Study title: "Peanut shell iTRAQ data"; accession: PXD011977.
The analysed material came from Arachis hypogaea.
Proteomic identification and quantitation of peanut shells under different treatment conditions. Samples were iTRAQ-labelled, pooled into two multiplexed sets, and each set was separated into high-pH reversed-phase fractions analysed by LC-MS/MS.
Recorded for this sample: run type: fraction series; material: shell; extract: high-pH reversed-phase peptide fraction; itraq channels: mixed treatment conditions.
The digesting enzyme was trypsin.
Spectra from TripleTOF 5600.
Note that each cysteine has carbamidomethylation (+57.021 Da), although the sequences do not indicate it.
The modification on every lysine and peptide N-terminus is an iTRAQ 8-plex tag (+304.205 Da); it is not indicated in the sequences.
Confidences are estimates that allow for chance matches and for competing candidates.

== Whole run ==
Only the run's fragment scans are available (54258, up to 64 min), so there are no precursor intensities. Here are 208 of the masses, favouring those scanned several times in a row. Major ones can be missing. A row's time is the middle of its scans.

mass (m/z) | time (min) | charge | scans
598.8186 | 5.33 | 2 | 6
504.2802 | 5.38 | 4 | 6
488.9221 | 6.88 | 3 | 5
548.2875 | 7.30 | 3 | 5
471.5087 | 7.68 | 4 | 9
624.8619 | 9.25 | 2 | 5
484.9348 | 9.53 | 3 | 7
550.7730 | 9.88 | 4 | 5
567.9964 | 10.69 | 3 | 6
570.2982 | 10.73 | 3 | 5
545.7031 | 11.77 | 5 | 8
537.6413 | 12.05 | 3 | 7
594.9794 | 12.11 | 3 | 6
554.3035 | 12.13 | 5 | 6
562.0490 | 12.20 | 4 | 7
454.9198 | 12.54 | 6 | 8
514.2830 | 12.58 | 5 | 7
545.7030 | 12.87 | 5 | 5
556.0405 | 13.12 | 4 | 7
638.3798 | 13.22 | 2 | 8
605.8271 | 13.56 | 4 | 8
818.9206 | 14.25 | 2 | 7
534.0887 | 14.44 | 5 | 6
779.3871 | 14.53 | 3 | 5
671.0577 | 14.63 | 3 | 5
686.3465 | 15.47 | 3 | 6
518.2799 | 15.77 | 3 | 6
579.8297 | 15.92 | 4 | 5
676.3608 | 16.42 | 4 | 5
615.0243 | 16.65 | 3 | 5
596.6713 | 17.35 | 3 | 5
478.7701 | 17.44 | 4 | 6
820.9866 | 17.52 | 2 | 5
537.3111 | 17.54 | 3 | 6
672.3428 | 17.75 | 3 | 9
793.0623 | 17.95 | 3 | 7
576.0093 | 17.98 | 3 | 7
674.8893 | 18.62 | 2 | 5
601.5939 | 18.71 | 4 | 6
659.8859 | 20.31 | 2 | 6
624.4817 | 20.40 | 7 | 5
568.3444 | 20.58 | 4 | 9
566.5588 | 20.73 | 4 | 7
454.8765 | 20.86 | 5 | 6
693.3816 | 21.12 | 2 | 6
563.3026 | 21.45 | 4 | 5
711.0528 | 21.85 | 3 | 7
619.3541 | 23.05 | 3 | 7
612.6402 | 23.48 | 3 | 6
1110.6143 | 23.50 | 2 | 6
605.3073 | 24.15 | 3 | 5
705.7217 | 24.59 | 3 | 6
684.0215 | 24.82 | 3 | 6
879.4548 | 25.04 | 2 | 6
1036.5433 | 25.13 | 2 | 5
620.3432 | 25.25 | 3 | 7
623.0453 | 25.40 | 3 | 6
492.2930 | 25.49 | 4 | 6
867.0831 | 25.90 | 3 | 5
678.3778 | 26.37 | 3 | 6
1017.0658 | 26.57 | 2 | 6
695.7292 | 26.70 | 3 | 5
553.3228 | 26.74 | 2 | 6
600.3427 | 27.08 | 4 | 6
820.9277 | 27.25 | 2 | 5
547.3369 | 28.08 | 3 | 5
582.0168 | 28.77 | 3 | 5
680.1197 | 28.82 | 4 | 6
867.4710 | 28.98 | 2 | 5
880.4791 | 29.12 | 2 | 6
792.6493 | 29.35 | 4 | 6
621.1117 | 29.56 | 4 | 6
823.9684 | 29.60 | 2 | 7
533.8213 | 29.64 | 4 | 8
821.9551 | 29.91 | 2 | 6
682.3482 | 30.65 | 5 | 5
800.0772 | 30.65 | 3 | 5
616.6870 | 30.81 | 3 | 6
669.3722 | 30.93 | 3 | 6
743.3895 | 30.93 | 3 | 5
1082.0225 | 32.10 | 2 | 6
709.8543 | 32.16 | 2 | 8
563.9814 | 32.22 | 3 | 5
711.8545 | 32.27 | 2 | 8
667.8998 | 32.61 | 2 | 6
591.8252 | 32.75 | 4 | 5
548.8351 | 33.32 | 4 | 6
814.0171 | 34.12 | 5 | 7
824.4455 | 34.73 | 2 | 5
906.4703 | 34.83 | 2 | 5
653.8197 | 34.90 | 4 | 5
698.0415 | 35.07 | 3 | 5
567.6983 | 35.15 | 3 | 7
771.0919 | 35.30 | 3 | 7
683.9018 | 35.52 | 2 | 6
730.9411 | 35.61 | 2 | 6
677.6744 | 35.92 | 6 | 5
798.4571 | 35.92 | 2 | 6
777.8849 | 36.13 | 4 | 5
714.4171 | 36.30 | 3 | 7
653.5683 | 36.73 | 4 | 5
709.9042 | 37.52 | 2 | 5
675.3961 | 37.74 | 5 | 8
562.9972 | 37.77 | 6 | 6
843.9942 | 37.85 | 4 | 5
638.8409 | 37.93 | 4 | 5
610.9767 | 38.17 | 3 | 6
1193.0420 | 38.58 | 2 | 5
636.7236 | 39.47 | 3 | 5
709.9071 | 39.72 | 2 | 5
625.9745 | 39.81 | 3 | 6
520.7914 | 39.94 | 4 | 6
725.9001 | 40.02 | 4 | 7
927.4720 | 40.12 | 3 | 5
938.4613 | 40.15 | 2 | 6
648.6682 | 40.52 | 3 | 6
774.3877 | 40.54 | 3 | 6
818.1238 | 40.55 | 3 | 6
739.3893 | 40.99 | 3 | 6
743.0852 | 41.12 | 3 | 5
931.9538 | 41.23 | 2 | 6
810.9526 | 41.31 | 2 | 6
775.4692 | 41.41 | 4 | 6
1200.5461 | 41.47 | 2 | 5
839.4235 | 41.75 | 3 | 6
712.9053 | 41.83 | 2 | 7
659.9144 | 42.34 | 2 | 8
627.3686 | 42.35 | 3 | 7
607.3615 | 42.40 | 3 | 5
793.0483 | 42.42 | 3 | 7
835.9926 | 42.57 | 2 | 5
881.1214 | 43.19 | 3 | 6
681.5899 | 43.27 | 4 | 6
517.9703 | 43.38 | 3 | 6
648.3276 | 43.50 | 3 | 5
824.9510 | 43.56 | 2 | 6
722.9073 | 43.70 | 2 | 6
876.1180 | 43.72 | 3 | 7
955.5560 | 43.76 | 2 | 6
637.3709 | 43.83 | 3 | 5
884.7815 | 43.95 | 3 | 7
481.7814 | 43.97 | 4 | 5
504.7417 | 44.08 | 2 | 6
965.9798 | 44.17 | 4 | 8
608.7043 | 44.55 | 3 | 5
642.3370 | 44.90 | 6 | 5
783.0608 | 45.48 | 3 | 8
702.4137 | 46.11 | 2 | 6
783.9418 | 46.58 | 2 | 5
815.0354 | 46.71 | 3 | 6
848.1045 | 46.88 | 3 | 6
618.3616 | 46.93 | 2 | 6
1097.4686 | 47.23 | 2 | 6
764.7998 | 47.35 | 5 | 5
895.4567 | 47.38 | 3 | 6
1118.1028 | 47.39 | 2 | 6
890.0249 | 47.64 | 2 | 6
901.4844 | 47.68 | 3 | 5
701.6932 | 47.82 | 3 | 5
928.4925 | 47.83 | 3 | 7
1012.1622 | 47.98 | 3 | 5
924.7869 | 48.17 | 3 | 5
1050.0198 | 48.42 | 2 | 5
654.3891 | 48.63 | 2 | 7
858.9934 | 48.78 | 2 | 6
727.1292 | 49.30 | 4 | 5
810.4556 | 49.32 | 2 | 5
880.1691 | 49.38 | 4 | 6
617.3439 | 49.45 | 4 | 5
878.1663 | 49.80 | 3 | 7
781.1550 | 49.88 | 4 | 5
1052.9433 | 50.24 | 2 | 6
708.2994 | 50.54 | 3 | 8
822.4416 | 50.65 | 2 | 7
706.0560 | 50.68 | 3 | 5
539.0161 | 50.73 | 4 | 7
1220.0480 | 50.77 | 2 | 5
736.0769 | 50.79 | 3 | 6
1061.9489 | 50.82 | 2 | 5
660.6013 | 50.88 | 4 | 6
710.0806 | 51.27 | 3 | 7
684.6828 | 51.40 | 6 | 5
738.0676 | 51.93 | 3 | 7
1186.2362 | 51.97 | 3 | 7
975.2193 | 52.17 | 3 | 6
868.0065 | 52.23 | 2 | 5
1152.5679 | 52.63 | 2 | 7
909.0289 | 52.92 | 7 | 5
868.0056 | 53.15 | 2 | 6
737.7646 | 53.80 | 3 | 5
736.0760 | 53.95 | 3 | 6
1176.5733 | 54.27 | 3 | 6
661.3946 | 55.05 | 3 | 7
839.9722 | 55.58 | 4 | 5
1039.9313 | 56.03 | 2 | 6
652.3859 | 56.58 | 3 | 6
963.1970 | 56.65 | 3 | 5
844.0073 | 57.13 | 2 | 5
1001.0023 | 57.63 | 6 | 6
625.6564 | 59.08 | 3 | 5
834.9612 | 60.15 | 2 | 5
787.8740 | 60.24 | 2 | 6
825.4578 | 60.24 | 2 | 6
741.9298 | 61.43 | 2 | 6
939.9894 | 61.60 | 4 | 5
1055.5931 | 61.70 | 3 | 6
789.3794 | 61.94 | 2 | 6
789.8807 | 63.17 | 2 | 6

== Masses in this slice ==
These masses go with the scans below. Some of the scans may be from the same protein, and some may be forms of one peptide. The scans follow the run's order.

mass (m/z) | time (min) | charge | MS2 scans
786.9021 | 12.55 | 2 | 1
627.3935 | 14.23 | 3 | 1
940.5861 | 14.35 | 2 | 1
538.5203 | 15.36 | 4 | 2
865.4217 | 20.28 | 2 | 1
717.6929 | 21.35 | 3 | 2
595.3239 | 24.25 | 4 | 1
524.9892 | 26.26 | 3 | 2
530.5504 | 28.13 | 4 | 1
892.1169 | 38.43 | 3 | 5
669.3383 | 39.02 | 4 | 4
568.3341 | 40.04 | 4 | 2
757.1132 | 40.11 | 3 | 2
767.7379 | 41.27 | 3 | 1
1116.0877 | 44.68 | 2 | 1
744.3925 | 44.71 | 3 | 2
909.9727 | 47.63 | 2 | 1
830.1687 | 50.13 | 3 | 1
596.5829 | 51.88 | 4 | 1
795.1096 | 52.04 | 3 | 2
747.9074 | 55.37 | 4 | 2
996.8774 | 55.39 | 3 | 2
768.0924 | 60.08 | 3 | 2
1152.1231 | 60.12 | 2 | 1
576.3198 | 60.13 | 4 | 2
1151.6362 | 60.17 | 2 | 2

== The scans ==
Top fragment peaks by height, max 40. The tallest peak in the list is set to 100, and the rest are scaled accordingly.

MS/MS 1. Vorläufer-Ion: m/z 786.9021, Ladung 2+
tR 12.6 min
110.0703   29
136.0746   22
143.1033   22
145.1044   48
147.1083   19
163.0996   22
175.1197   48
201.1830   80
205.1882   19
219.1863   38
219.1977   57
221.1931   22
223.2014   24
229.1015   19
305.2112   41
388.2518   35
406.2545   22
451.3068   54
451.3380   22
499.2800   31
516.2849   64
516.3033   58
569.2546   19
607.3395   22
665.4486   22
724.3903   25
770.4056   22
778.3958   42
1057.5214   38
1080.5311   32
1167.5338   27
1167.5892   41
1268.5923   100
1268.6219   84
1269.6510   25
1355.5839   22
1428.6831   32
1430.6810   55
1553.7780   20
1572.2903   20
Assignments: y1 at 175.1197, y4 at 516.3033, y9 at 1080.5311, y10 at 1167.5338, b1 at 406.2545, b3 at 607.3395, b4 at 770.4056, b7 at 1057.5214, y4-NH3 at 499.2800, b9-NH3 at 1268.5923, parent-NH3(2+) at 778.3958, Imm-Y at 136.0746
Best candidate: TSNYASEPMLR
Est. probability: 99%
Next best: none found

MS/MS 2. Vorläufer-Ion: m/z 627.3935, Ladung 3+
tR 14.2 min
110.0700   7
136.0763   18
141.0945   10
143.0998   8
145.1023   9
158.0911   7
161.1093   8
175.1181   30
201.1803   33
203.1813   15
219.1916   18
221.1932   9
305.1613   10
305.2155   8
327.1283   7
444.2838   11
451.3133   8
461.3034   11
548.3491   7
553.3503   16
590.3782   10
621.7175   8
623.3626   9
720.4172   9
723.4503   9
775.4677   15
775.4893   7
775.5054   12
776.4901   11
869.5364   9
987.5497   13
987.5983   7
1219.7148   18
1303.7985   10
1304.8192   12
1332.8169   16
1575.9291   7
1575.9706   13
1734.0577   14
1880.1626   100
Assignments: y1 at 175.1181, y4 at 548.3491, y6 at 775.4893, y8 at 987.5497, b1 at 461.3034, b4(2+) at 553.3503, b5 at 1219.7148, b6 at 1332.8169, b7(2+) at 723.4503, y1-NH3 at 158.0911, y2-NH3 at 305.1613, a6 at 1304.8192, parent-NH3(3+) at 621.7175, parent at 1880.1626, int(PDN) at 327.1283
Best candidate: RKPDNIIIFR
Est. probability: 99%
Next best: none found

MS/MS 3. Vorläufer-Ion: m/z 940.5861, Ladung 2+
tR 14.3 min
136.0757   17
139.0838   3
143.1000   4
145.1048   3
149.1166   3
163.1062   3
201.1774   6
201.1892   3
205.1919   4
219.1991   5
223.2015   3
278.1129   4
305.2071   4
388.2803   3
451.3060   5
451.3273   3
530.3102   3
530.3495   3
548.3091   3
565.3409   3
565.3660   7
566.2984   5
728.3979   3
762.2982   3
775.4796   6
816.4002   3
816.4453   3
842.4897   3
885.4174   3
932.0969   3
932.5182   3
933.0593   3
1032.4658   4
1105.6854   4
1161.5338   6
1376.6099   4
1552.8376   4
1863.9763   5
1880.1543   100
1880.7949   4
Assignments: y6 at 775.4796, b4 at 1105.6854
Best candidate: RKPDNIIIFR
Est. probability: 60%
Next best: none found

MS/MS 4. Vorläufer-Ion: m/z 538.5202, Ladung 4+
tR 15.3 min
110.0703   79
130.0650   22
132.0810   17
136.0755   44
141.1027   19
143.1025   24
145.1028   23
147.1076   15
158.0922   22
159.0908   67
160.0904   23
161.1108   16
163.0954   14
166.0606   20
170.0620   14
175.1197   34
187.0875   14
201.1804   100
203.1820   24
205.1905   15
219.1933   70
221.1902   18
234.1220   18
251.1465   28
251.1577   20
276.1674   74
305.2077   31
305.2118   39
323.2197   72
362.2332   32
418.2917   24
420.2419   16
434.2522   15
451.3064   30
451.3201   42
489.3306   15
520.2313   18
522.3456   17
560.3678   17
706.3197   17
Assignments: y1 at 175.1197, y2 at 276.1674, y4 at 520.2313, y5 at 706.3197, b1 at 418.2917, y1-NH3 at 158.0922, Imm-H at 110.0703, Imm-Y at 136.0755, Imm-W at 159.0908, tag ion at 305.2118
Best candidate: IHYETTGPEIWEDTR
Est. probability: 90%
Next best: none found

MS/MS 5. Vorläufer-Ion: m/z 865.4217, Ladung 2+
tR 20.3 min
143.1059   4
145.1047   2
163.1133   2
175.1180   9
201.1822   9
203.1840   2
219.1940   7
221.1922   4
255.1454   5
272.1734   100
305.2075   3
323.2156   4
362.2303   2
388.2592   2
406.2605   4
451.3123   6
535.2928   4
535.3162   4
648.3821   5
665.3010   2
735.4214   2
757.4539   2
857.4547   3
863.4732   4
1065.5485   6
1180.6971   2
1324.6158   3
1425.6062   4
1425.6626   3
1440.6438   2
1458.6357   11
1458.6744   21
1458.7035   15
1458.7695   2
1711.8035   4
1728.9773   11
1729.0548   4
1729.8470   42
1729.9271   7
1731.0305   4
Assignments: y1 at 175.1180, y2 at 272.1734, y5 at 665.3010, b1 at 406.2605, b2 at 535.2928, b3 at 648.3821, b4 at 735.4214, b5 at 863.4732, b7 at 1065.5485, b10 at 1458.6744, y2-NH3 at 255.1454, b10-H2O at 1440.6438
Best candidate: TELSQSDMFDPR
Est. probability: 99%
Next best: none found

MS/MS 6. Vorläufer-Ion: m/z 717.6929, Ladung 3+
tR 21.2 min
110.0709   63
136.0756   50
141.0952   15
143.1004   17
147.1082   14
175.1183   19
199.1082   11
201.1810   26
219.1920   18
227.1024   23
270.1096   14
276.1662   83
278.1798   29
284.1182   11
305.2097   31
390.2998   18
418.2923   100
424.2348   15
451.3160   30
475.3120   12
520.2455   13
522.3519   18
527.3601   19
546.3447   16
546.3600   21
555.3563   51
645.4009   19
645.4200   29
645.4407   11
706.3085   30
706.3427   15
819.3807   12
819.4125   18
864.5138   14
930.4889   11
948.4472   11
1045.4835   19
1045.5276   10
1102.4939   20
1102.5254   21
Same neutral mass as scan 4, in a different charge state, but 6 min later. Shared peaks include that scan's b1, y1, y2 and y5.
Assignments: y1 at 175.1183, y2 at 276.1662, y4 at 520.2455, y5 at 706.3085, y6 at 819.4125, y7 at 948.4472, y8 at 1045.4835, y9 at 1102.5254, b1 at 418.2923, b2 at 555.3563, b2(2+) at 278.1798, b4(2+) at 424.2348, b5-H2O at 930.4889, a1 at 390.2998, a2 at 527.3601, int(PE-CO) at 199.1082, int(PE) at 227.1024, Imm-H at 110.0709, Imm-Y at 136.0756
Best candidate: IHYETTGPEIWEDTR
Est. probability: 99%
Next best: none found

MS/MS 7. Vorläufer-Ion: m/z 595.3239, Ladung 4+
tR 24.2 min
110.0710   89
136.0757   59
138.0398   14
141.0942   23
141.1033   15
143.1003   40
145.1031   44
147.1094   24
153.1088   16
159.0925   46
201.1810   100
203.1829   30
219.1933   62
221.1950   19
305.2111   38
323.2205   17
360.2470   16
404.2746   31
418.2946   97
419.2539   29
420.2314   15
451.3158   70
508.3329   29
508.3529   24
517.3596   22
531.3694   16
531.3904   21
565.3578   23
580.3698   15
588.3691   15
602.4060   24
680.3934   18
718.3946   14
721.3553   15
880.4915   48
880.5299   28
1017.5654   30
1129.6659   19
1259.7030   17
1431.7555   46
Assignments: y1 at 451.3158, y2 at 508.3329, y3 at 565.3578, y4 at 680.3934, b1 at 418.2946, b2 at 531.3904, b3 at 602.4060, b5 at 880.4915, b6 at 1017.5654, b8 at 1259.7030, b10 at 1431.7555, Imm-H at 110.0710, Imm-Y at 136.0757, tag ion at 305.2111
Best candidate: LIAYDHLEGDPGLDGGK
Est. probability: 99%
Next best: none found

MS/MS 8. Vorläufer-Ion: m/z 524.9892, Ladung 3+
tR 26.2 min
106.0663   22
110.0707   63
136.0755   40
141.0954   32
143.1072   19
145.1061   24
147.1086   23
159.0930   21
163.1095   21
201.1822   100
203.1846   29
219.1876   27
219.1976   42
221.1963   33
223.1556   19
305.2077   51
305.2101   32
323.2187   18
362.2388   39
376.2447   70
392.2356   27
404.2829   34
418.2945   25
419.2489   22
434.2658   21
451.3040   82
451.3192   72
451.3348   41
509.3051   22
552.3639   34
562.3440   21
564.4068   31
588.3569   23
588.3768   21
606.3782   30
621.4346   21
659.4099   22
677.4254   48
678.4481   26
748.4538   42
Assignments: y1 at 451.3192, y2 at 564.4068, y3 at 621.4346, y4 at 678.4481, b3 at 606.3782, b4 at 677.4254, b5 at 748.4538, b4-H2O at 659.4099
Best candidate: SLTAAFGGLK
Est. probability: 99%
Next best: none found

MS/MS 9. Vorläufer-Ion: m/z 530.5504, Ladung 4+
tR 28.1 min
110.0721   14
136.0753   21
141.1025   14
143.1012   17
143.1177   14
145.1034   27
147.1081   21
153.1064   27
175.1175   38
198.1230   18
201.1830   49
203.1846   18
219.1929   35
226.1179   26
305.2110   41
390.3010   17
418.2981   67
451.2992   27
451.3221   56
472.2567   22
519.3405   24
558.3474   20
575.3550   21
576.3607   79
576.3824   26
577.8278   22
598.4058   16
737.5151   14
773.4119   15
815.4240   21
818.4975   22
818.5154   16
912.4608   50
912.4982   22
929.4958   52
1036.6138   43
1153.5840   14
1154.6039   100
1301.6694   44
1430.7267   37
Assignments: y1 at 175.1175, y4 at 472.2567, y8 at 929.4958, y10 at 1154.6039, y11 at 1301.6694, y12 at 1430.7267, b1 at 418.2981, b2 at 519.3405, b3 at 576.3607, b5 at 818.4975, y7-NH3 at 815.4240, y8-NH3 at 912.4608, b3-H2O at 558.3474, a1 at 390.3010, int(PQ-CO) at 198.1230, int(PQ) at 226.1179, tag ion at 305.2110
Best candidate: ITGIEFPQPGFRPAER
Est. probability: 90%
Next best: none found

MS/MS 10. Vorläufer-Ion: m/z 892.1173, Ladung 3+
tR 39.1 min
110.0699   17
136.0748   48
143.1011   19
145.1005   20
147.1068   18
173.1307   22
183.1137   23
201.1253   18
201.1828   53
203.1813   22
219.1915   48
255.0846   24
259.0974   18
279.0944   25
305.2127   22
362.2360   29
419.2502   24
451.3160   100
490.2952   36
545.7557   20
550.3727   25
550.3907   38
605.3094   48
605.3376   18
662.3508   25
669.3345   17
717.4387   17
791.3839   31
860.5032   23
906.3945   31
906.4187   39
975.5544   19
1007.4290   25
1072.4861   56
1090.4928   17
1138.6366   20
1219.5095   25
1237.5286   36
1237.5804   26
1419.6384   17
Assignments: y1 at 451.3160, y2 at 550.3907, y4 at 860.5032, y5 at 975.5544, b1 at 362.2360, b2 at 419.2502, b3 at 490.2952, b4 at 605.3094, b5 at 662.3508, b6 at 791.3839, b7 at 906.4187, b10 at 1237.5286, b9-H2O at 1090.4928, b12-H2O at 1419.6384, int(VT-CO) at 173.1307, int(VT-H2O) at 183.1137, int(VT) at 201.1253, Imm-Y at 136.0748, tag ion at 305.2127
Best candidate: GGADGEDTTEVTVYDYFVK
Est. probability: 99%
Next best: none found

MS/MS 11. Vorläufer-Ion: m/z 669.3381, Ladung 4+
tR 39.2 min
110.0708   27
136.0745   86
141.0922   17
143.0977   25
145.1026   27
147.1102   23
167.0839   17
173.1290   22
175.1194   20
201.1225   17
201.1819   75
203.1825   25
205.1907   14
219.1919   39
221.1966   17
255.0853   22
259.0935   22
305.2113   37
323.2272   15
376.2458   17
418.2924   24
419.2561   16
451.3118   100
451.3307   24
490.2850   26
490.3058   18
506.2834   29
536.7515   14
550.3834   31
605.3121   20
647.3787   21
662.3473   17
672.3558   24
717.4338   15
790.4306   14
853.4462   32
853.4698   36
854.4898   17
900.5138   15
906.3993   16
The same neutral mass as scan 10, in a different charge state and at about the same time. Recurring here: that scan's b2, b3, b4, b7, y1 and y2.
Assignments: y1 at 451.3118, y2 at 550.3834, b2 at 419.2561, b3 at 490.2850, b4 at 605.3121, b7 at 906.3993, Imm-Y at 136.0745, tag ion at 305.2113
Best candidate: GGADGEDTTEVTVYDYFVK
Est. probability: 90%
Next best: none found

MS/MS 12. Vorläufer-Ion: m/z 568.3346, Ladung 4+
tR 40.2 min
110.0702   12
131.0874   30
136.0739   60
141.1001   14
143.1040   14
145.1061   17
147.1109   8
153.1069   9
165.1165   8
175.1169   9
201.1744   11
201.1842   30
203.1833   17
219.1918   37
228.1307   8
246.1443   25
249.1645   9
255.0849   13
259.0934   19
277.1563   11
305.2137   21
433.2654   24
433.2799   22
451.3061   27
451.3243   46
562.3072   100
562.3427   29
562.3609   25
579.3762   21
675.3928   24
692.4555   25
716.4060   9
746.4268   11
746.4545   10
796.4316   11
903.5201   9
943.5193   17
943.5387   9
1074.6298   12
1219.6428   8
Assignments: y1 at 451.3243, y2 at 579.3762, y3 at 692.4555, b1 at 433.2654, b2 at 562.3072, b3 at 675.3928, b4 at 746.4268, b8 at 1074.6298, y2-NH3 at 562.3427, b7-H2O at 943.5193, b9-H2O at 1219.6428, Imm-Y at 136.0739
Best candidate: QELAGTGIYLN[Deamidated]ILQK
Est. probability: 75%
Next best: QELAGTGIYLNILQK picked at isotope +1 (15%)
A deamidated peptide is hard to tell from a heavier isotope of the unmodified one.

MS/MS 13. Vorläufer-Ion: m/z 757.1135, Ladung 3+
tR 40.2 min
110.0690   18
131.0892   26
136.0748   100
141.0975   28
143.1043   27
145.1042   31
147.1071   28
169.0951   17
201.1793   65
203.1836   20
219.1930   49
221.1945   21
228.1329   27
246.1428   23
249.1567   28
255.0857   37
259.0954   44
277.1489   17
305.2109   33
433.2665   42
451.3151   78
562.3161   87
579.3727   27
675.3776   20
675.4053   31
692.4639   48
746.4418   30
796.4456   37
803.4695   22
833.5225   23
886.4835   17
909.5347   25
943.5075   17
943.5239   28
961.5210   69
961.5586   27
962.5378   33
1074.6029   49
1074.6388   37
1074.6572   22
Assignments: y1 at 451.3151, y2 at 579.3727, y3 at 692.4639, b1 at 433.2665, b2 at 562.3161, b3 at 675.4053, b4 at 746.4418, b5 at 803.4695, b7 at 961.5210, b8 at 1074.6029, b6-H2O at 886.4835, b7-H2O at 943.5075, int(LN) at 228.1329, Imm-Y at 136.0748, tag ion at 305.2109
Best candidate: QELAGTGIYLNILQK
Est. probability: 99%
Next best: none found

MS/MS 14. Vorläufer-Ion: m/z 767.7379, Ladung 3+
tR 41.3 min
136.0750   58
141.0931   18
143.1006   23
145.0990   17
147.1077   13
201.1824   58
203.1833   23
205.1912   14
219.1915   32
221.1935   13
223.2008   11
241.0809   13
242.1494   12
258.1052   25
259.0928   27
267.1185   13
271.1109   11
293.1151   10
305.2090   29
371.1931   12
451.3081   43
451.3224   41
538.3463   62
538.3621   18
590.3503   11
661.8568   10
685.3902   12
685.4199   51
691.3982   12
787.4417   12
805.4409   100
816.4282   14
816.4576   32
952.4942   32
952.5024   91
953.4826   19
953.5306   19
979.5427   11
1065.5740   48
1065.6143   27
Assignments: y1 at 451.3224, y2 at 538.3463, y3 at 685.4199, y4 at 816.4576, b3 at 590.3503, b4 at 691.3982, b5 at 805.4409, b6 at 952.5024, b7 at 1065.5740, int(LQ) at 242.1494, int(EY) at 293.1151, int(LQE) at 371.1931, Imm-Y at 136.0750
Best candidate: PSTTNFLQEYMFSK
Est. probability: 99%
Next best: none found

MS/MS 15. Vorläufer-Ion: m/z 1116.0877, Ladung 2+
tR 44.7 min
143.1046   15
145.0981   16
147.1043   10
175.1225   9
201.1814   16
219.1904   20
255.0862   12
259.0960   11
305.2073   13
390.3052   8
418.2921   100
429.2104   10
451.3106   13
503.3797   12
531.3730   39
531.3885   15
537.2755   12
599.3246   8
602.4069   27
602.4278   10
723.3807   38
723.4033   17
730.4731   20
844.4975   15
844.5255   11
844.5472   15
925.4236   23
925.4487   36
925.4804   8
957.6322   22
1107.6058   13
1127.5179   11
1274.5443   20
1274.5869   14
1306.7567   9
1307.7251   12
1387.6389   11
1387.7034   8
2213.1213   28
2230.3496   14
Assignments: y1 at 175.1225, y4 at 537.2755, y6 at 723.3807, y8 at 925.4487, y10 at 1127.5179, y11 at 1274.5443, y12 at 1387.6389, b1 at 418.2921, b2 at 531.3885, b3 at 602.4278, b4 at 730.4731, b5 at 844.5255, b9 at 1306.7567, a1 at 390.3052, a2 at 503.3797
Best candidate: LLAQNIFSDSDSVSQFR
Est. probability: 99%
Next best: none found

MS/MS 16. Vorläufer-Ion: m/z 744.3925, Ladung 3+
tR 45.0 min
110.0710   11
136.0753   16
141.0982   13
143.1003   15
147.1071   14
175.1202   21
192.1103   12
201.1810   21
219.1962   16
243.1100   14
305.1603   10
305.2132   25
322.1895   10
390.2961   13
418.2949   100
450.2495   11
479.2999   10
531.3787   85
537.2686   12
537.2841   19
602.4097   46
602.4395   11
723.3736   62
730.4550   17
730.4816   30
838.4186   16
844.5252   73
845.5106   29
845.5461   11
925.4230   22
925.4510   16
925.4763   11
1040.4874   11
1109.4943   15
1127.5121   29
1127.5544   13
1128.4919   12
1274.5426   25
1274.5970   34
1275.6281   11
Same neutral mass as scan 15, at another charge and at about the same time. Recurring here: scan 15's b4, b5, y1, y4, y6, y8, y10 and y11.
Assignments: y1 at 175.1202, y2 at 322.1895, y3 at 450.2495, y4 at 537.2841, y6 at 723.3736, y7 at 838.4186, y8 at 925.4510, y9 at 1040.4874, y10 at 1127.5121, y11 at 1274.5426, b1 at 418.2949, b2 at 531.3787, b3 at 602.4097, b4 at 730.4816, b5 at 844.5252, y2-NH3 at 305.1603, y10-H2O at 1109.4943, a1 at 390.2961, int(QN) at 243.1100, tag ion at 305.2132
Best candidate: LLAQNIFSDSDSVSQFR
Est. probability: 99%
Next best: none found

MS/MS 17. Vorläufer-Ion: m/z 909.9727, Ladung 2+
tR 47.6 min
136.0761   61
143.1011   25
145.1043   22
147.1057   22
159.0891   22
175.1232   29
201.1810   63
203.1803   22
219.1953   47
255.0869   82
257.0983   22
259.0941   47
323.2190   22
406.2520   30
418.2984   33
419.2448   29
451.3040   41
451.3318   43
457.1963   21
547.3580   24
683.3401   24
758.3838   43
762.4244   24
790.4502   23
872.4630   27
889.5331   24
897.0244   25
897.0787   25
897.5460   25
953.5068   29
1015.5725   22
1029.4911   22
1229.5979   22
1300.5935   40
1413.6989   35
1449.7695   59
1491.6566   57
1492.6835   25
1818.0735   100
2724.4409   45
Assignments: y8 at 1029.4911, y11 at 1300.5935, y12 at 1413.6989, b5 at 790.4502, b6 at 889.5331, y7-NH3(2+) at 457.1963, Imm-Y at 136.0761, Imm-W at 159.0891
Best candidate: TIAEAVGDWYFSR
Est. probability: 90%
Next best: none found

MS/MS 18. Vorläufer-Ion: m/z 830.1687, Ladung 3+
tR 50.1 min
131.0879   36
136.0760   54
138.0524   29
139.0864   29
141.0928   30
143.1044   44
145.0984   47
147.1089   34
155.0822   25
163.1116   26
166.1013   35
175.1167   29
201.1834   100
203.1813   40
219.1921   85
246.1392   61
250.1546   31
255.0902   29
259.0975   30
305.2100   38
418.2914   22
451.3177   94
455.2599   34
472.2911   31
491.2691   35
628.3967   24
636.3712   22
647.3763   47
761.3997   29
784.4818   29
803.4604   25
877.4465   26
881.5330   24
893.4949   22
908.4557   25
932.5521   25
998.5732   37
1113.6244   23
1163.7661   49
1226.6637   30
Assignments: y1 at 175.1167, y4 at 472.2911, y8 at 784.4818, y10 at 998.5732, y12 at 1226.6637, b1 at 418.2914, b5 at 1163.7661, b11(2+) at 881.5330, y4-NH3 at 455.2599, y10-NH3(2+) at 491.2691
Best candidate: LKLAEVLDDVGVGVPLSR
Est. probability: 90%
Next best: none found

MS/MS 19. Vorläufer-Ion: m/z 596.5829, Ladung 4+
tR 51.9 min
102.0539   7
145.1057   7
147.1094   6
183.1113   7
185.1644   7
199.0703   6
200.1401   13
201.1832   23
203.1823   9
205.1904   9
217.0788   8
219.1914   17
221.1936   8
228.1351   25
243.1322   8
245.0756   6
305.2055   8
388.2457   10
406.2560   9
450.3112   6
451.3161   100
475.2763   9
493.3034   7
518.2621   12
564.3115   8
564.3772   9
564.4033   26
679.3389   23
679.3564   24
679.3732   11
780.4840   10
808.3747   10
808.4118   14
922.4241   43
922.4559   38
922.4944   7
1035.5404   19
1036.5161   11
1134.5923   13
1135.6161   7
Assignments: y1 at 451.3161, y2 at 564.4033, y4 at 780.4840, b1 at 406.2560, b4 at 679.3564, b5 at 808.4118, b6 at 922.4559, b7 at 1035.5404, b8 at 1134.5923, b2-H2O at 475.2763, int(NL-CO) at 200.1401, int(NL) at 228.1351, int(LE) at 243.1322, int(DE) at 245.0756, Imm-E at 102.0539
Best candidate: TSADENLVQVLESEIK
Est. probability: 99%
Next best: none found

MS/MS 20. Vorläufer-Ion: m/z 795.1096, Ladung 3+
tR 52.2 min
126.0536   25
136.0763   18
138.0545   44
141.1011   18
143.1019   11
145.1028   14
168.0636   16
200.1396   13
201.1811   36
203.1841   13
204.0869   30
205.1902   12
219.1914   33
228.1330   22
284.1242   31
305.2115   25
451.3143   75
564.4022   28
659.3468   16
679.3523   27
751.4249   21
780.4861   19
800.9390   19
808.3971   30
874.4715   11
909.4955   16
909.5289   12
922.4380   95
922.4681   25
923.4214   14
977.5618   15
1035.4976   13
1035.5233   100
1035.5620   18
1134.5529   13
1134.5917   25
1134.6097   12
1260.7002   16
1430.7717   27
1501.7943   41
The same neutral mass as scan 19, at another charge and at about the same time. Recurring here: scan 19's b4, b5, b6, b7, b8, y1, y2 and y4.
Assignments: y1 at 451.3143, y2 at 564.4022, y4 at 780.4861, y5 at 909.5289, b4 at 679.3523, b5 at 808.3971, b6 at 922.4380, b7 at 1035.5233, b8 at 1134.5917, tag ion at 305.2115
Best candidate: TSADENLVQVLESEIK
Est. probability: 99%
Next best: none found

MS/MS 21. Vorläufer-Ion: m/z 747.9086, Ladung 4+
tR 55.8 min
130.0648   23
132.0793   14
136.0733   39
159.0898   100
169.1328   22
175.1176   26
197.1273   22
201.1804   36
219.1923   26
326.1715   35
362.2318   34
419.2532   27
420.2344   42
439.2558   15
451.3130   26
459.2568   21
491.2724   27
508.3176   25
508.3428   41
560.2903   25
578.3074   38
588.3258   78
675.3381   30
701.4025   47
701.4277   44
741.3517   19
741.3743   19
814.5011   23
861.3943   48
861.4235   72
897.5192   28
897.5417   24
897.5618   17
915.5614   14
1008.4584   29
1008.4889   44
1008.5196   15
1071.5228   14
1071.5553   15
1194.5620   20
Assignments: y1 at 451.3130, y2 at 508.3428, b1 at 420.2344, b2 at 491.2724, b3 at 578.3074, b4 at 741.3743, b7 at 1071.5228, b3-H2O at 560.2903, int(PVE) at 326.1715, int(PVEL) at 439.2558, Imm-Y at 136.0733
Best candidate: DASYTTQPVELLNALGFENLGK
Est. probability: 90%
Next best: none found

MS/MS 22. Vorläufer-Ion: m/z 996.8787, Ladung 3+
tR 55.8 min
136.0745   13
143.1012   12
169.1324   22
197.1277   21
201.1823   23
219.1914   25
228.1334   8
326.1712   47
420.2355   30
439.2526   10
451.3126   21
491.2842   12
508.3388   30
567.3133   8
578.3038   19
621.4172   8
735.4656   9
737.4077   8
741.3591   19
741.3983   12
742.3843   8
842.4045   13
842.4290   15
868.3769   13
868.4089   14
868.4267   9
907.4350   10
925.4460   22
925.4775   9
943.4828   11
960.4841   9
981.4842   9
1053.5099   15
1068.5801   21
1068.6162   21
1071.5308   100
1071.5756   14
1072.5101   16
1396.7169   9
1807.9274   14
The same neutral mass as scan 21, in a different charge state and at about the same time. The peaks in common include that scan's b1, b2, b3, b4, b7, y1 and y2.
Assignments: y1 at 451.3126, y2 at 508.3388, y3 at 621.4172, y4 at 735.4656, y7 at 1068.6162, b1 at 420.2355, b2 at 491.2842, b3 at 578.3038, b4 at 741.3591, b5 at 842.4290, b6 at 943.4828, b7 at 1071.5308, b10 at 1396.7169, b14 at 1807.9274, b6-H2O at 925.4460, b7-H2O at 1053.5099, int(PV-CO) at 169.1324, int(PV) at 197.1277, int(LN) at 228.1334, int(PVE) at 326.1712, int(PVEL) at 439.2526, Imm-Y at 136.0745
Best candidate: DASYTTQPVELLNALGFENLGK
Est. probability: 99%
Next best: none found

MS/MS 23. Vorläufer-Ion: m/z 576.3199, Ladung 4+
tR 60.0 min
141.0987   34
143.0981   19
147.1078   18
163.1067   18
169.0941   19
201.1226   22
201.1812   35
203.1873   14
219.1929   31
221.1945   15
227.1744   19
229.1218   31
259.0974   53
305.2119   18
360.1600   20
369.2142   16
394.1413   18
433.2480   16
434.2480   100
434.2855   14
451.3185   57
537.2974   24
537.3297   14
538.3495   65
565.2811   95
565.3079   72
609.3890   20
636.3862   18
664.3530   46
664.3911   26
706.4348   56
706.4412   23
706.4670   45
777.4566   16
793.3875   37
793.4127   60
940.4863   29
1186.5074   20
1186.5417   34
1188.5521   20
Assignments: y1 at 451.3185, y2 at 538.3495, y3 at 609.3890, y4 at 706.4412, b4 at 793.4127, b5 at 940.4863, b7 at 1186.5417, y1-NH3 at 434.2855, a2 at 537.2974, int(MVE) at 360.1600, int(FMD) at 394.1413, tag ion at 305.2119
Best candidate: EMVEFMDLLLAPASK
Est. probability: 99%
Next best: none found

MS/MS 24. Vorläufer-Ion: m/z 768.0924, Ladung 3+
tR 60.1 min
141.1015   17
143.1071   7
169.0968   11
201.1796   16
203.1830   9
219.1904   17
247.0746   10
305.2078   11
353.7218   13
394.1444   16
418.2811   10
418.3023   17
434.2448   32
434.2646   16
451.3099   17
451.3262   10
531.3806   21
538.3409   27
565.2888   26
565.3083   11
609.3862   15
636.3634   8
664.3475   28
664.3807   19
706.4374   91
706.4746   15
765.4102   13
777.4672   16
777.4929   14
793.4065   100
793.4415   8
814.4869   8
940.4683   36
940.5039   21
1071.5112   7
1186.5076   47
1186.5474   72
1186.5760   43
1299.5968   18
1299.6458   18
Same neutral mass as scan 23, at another charge and at about the same time. Recurring here: that scan's b4, b5, b7, y1, y2, y3 and y4.
Assignments: y1 at 451.3262, y2 at 538.3409, y3 at 609.3862, y4 at 706.4374, y4(2+) at 353.7218, y5 at 777.4672, b2 at 565.2888, b4 at 793.4065, b5 at 940.4683, b6 at 1071.5112, b7 at 1186.5474, b8 at 1299.6458, a3 at 636.3634, a4 at 765.4102, int(AP-CO) at 141.1015, int(AP) at 169.0968, int(MD) at 247.0746, int(FMD) at 394.1444
Best candidate: EMVEFMDLLLAPASK
Est. probability: 99%
Next best: none found

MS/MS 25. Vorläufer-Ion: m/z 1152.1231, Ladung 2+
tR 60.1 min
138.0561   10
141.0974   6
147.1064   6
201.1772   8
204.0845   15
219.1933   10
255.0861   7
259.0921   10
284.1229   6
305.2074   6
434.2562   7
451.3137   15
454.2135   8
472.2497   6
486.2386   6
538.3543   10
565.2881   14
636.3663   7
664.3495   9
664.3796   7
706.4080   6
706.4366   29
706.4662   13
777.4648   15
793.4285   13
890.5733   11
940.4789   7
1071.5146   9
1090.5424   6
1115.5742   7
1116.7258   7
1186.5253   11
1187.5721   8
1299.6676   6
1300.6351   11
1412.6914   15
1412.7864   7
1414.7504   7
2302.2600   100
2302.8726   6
Assignments: y1 at 451.3137, y2 at 538.3543, y4 at 706.4366, y5 at 777.4648, y6 at 890.5733, y8 at 1116.7258, b1 at 434.2562, b2 at 565.2881, b5 at 940.4789, b6 at 1071.5146, b7 at 1186.5253, b9 at 1412.6914, a3 at 636.3663, parent at 2302.2600
Best candidate: EMVEFMDLLLAPASK picked at isotope +1
Est. probability: 90%
Next best: none found

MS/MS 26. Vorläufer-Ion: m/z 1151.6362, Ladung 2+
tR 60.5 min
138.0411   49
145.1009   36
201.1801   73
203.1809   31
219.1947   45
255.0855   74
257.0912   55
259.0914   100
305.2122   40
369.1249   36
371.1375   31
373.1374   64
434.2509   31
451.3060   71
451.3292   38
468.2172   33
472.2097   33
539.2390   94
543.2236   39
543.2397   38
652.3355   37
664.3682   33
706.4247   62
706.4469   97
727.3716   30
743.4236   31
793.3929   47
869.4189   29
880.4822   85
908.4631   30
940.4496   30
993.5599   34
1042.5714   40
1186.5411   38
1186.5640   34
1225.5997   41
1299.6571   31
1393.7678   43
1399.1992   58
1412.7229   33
Same neutral mass as scan 24, in a different charge state and at about the same time. Shared peaks include scan 24's b4, b7 and y4.
Assignments: y4 at 706.4469, b1 at 434.2509, b3 at 664.3682, b4 at 793.3929, b7 at 1186.5411, b9 at 1412.7229, tag ion at 305.2122
Best candidate: EMVEFMDLLLAPASK
Est. probability: 90%
Next best: none found

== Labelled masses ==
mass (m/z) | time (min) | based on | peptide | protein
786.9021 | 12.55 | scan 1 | TSNYASEPMLR | Protein argonaute (A0A445C479)
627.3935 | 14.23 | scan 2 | RKPDNIIIFR | Protein argonaute (A0A445C479)
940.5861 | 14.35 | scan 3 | RKPDNIIIFR (uncertain) | Protein argonaute (A0A445C479), if the peptide is right
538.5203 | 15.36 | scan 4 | IHYETTGPEIWEDTR | Cysteine synthase (A0A445DQT8)
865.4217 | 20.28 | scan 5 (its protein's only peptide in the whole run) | TELSQSDMFDPR | eRF1/Pelota-like N-terminal domain-containing protein (A0A445D0X9) (rests on one peptide)
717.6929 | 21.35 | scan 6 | IHYETTGPEIWEDTR | Cysteine synthase (A0A445DQT8)
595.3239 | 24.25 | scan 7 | LIAYDHLEGDPGLDGGK | SEC7 domain-containing protein (A0A444ZAW5)
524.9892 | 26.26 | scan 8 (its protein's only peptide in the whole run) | SLTAAFGGLK | SNARE-interacting protein KEULE (A0A444WQL2) (rests on one peptide)
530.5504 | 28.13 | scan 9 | ITGIEFPQPGFRPAER | Scarecrow-like protein 14 (A0A445E4F5)
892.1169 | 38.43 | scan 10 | GGADGEDTTEVTVYDYFVK | Protein argonaute (A0A445C479)
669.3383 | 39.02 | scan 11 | GGADGEDTTEVTVYDYFVK | Protein argonaute (A0A445C479)
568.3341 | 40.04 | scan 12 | QELAGTGIYLN[Deamidated]ILQK (uncertain) | SEC7 domain-containing protein (A0A444ZAW5)
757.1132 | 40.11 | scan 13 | QELAGTGIYLNILQK | SEC7 domain-containing protein (A0A444ZAW5)
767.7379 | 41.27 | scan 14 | PSTTNFLQEYMFSK | Mitochondrial glycoprotein (A0A445DGA7)
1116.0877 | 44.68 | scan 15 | LLAQNIFSDSDSVSQFR | Scarecrow-like protein 14 (A0A445E4F5)
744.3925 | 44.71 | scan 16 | LLAQNIFSDSDSVSQFR | Scarecrow-like protein 14 (A0A445E4F5)
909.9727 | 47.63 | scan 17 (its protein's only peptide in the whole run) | TIAEAVGDWYFSR | Pectin acetylesterase (A0A445BG20) (rests on one peptide)
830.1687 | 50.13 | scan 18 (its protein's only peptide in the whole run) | LKLAEVLDDVGVGVPLSR | C2 domain-containing protein (A0A445CZ41) (rests on one peptide)
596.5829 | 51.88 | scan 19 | TSADENLVQVLESEIK | Mitochondrial glycoprotein (A0A445DGA7)
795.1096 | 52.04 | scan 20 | TSADENLVQVLESEIK | Mitochondrial glycoprotein (A0A445DGA7)
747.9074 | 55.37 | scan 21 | DASYTTQPVELLNALGFENLGK | SEC7 domain-containing protein (A0A444ZAW5)
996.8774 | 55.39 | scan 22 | DASYTTQPVELLNALGFENLGK | SEC7 domain-containing protein (A0A444ZAW5)
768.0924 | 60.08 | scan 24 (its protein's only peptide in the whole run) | EMVEFMDLLLAPASK | Pyridine nucleotide-disulfide oxidoreductase domain-containing protein 2 (A0A445BZB4) (rests on one peptide)
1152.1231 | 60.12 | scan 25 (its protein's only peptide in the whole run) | EMVEFMDLLLAPASK picked at isotope +1 | Pyridine nucleotide-disulfide oxidoreductase domain-containing protein 2 (A0A445BZB4) (rests on one peptide)
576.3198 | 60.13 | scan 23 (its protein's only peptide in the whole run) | EMVEFMDLLLAPASK | Pyridine nucleotide-disulfide oxidoreductase domain-containing protein 2 (A0A445BZB4) (rests on one peptide)
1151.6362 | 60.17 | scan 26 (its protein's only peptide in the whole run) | EMVEFMDLLLAPASK | Pyridine nucleotide-disulfide oxidoreductase domain-containing protein 2 (A0A445BZB4) (rests on one peptide)

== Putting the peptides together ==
- Scans 1, 2, 10 and 11: 3 peptides of Protein argonaute (Ahy_A07g031552, A0A445C479). These scans cover residues 342-360, 432-442 and 719-728 of its 911 residues. Scan 3 may belong here too.
- Scans 7, 12, 13, 21 and 22: 3 peptides of SEC7 domain-containing protein (Ahy_B04g068880, A0A444ZAW5). These scans cover residues 132-148, 1379-1400 and 1615-1629 of its 1757 residues.
- Scans 9, 15 and 16: 2 peptides of Scarecrow-like protein 14 (Ahy_A03g016734, A0A445E4F5). These scans cover residues 869-885 and 1156-1171 of its 1390 residues.
- Scans 14, 19 and 20: 2 peptides of Mitochondrial glycoprotein (Ahy_A04g019605, A0A445DGA7). These scans cover residues 65-80 and 221-234 of its 252 residues.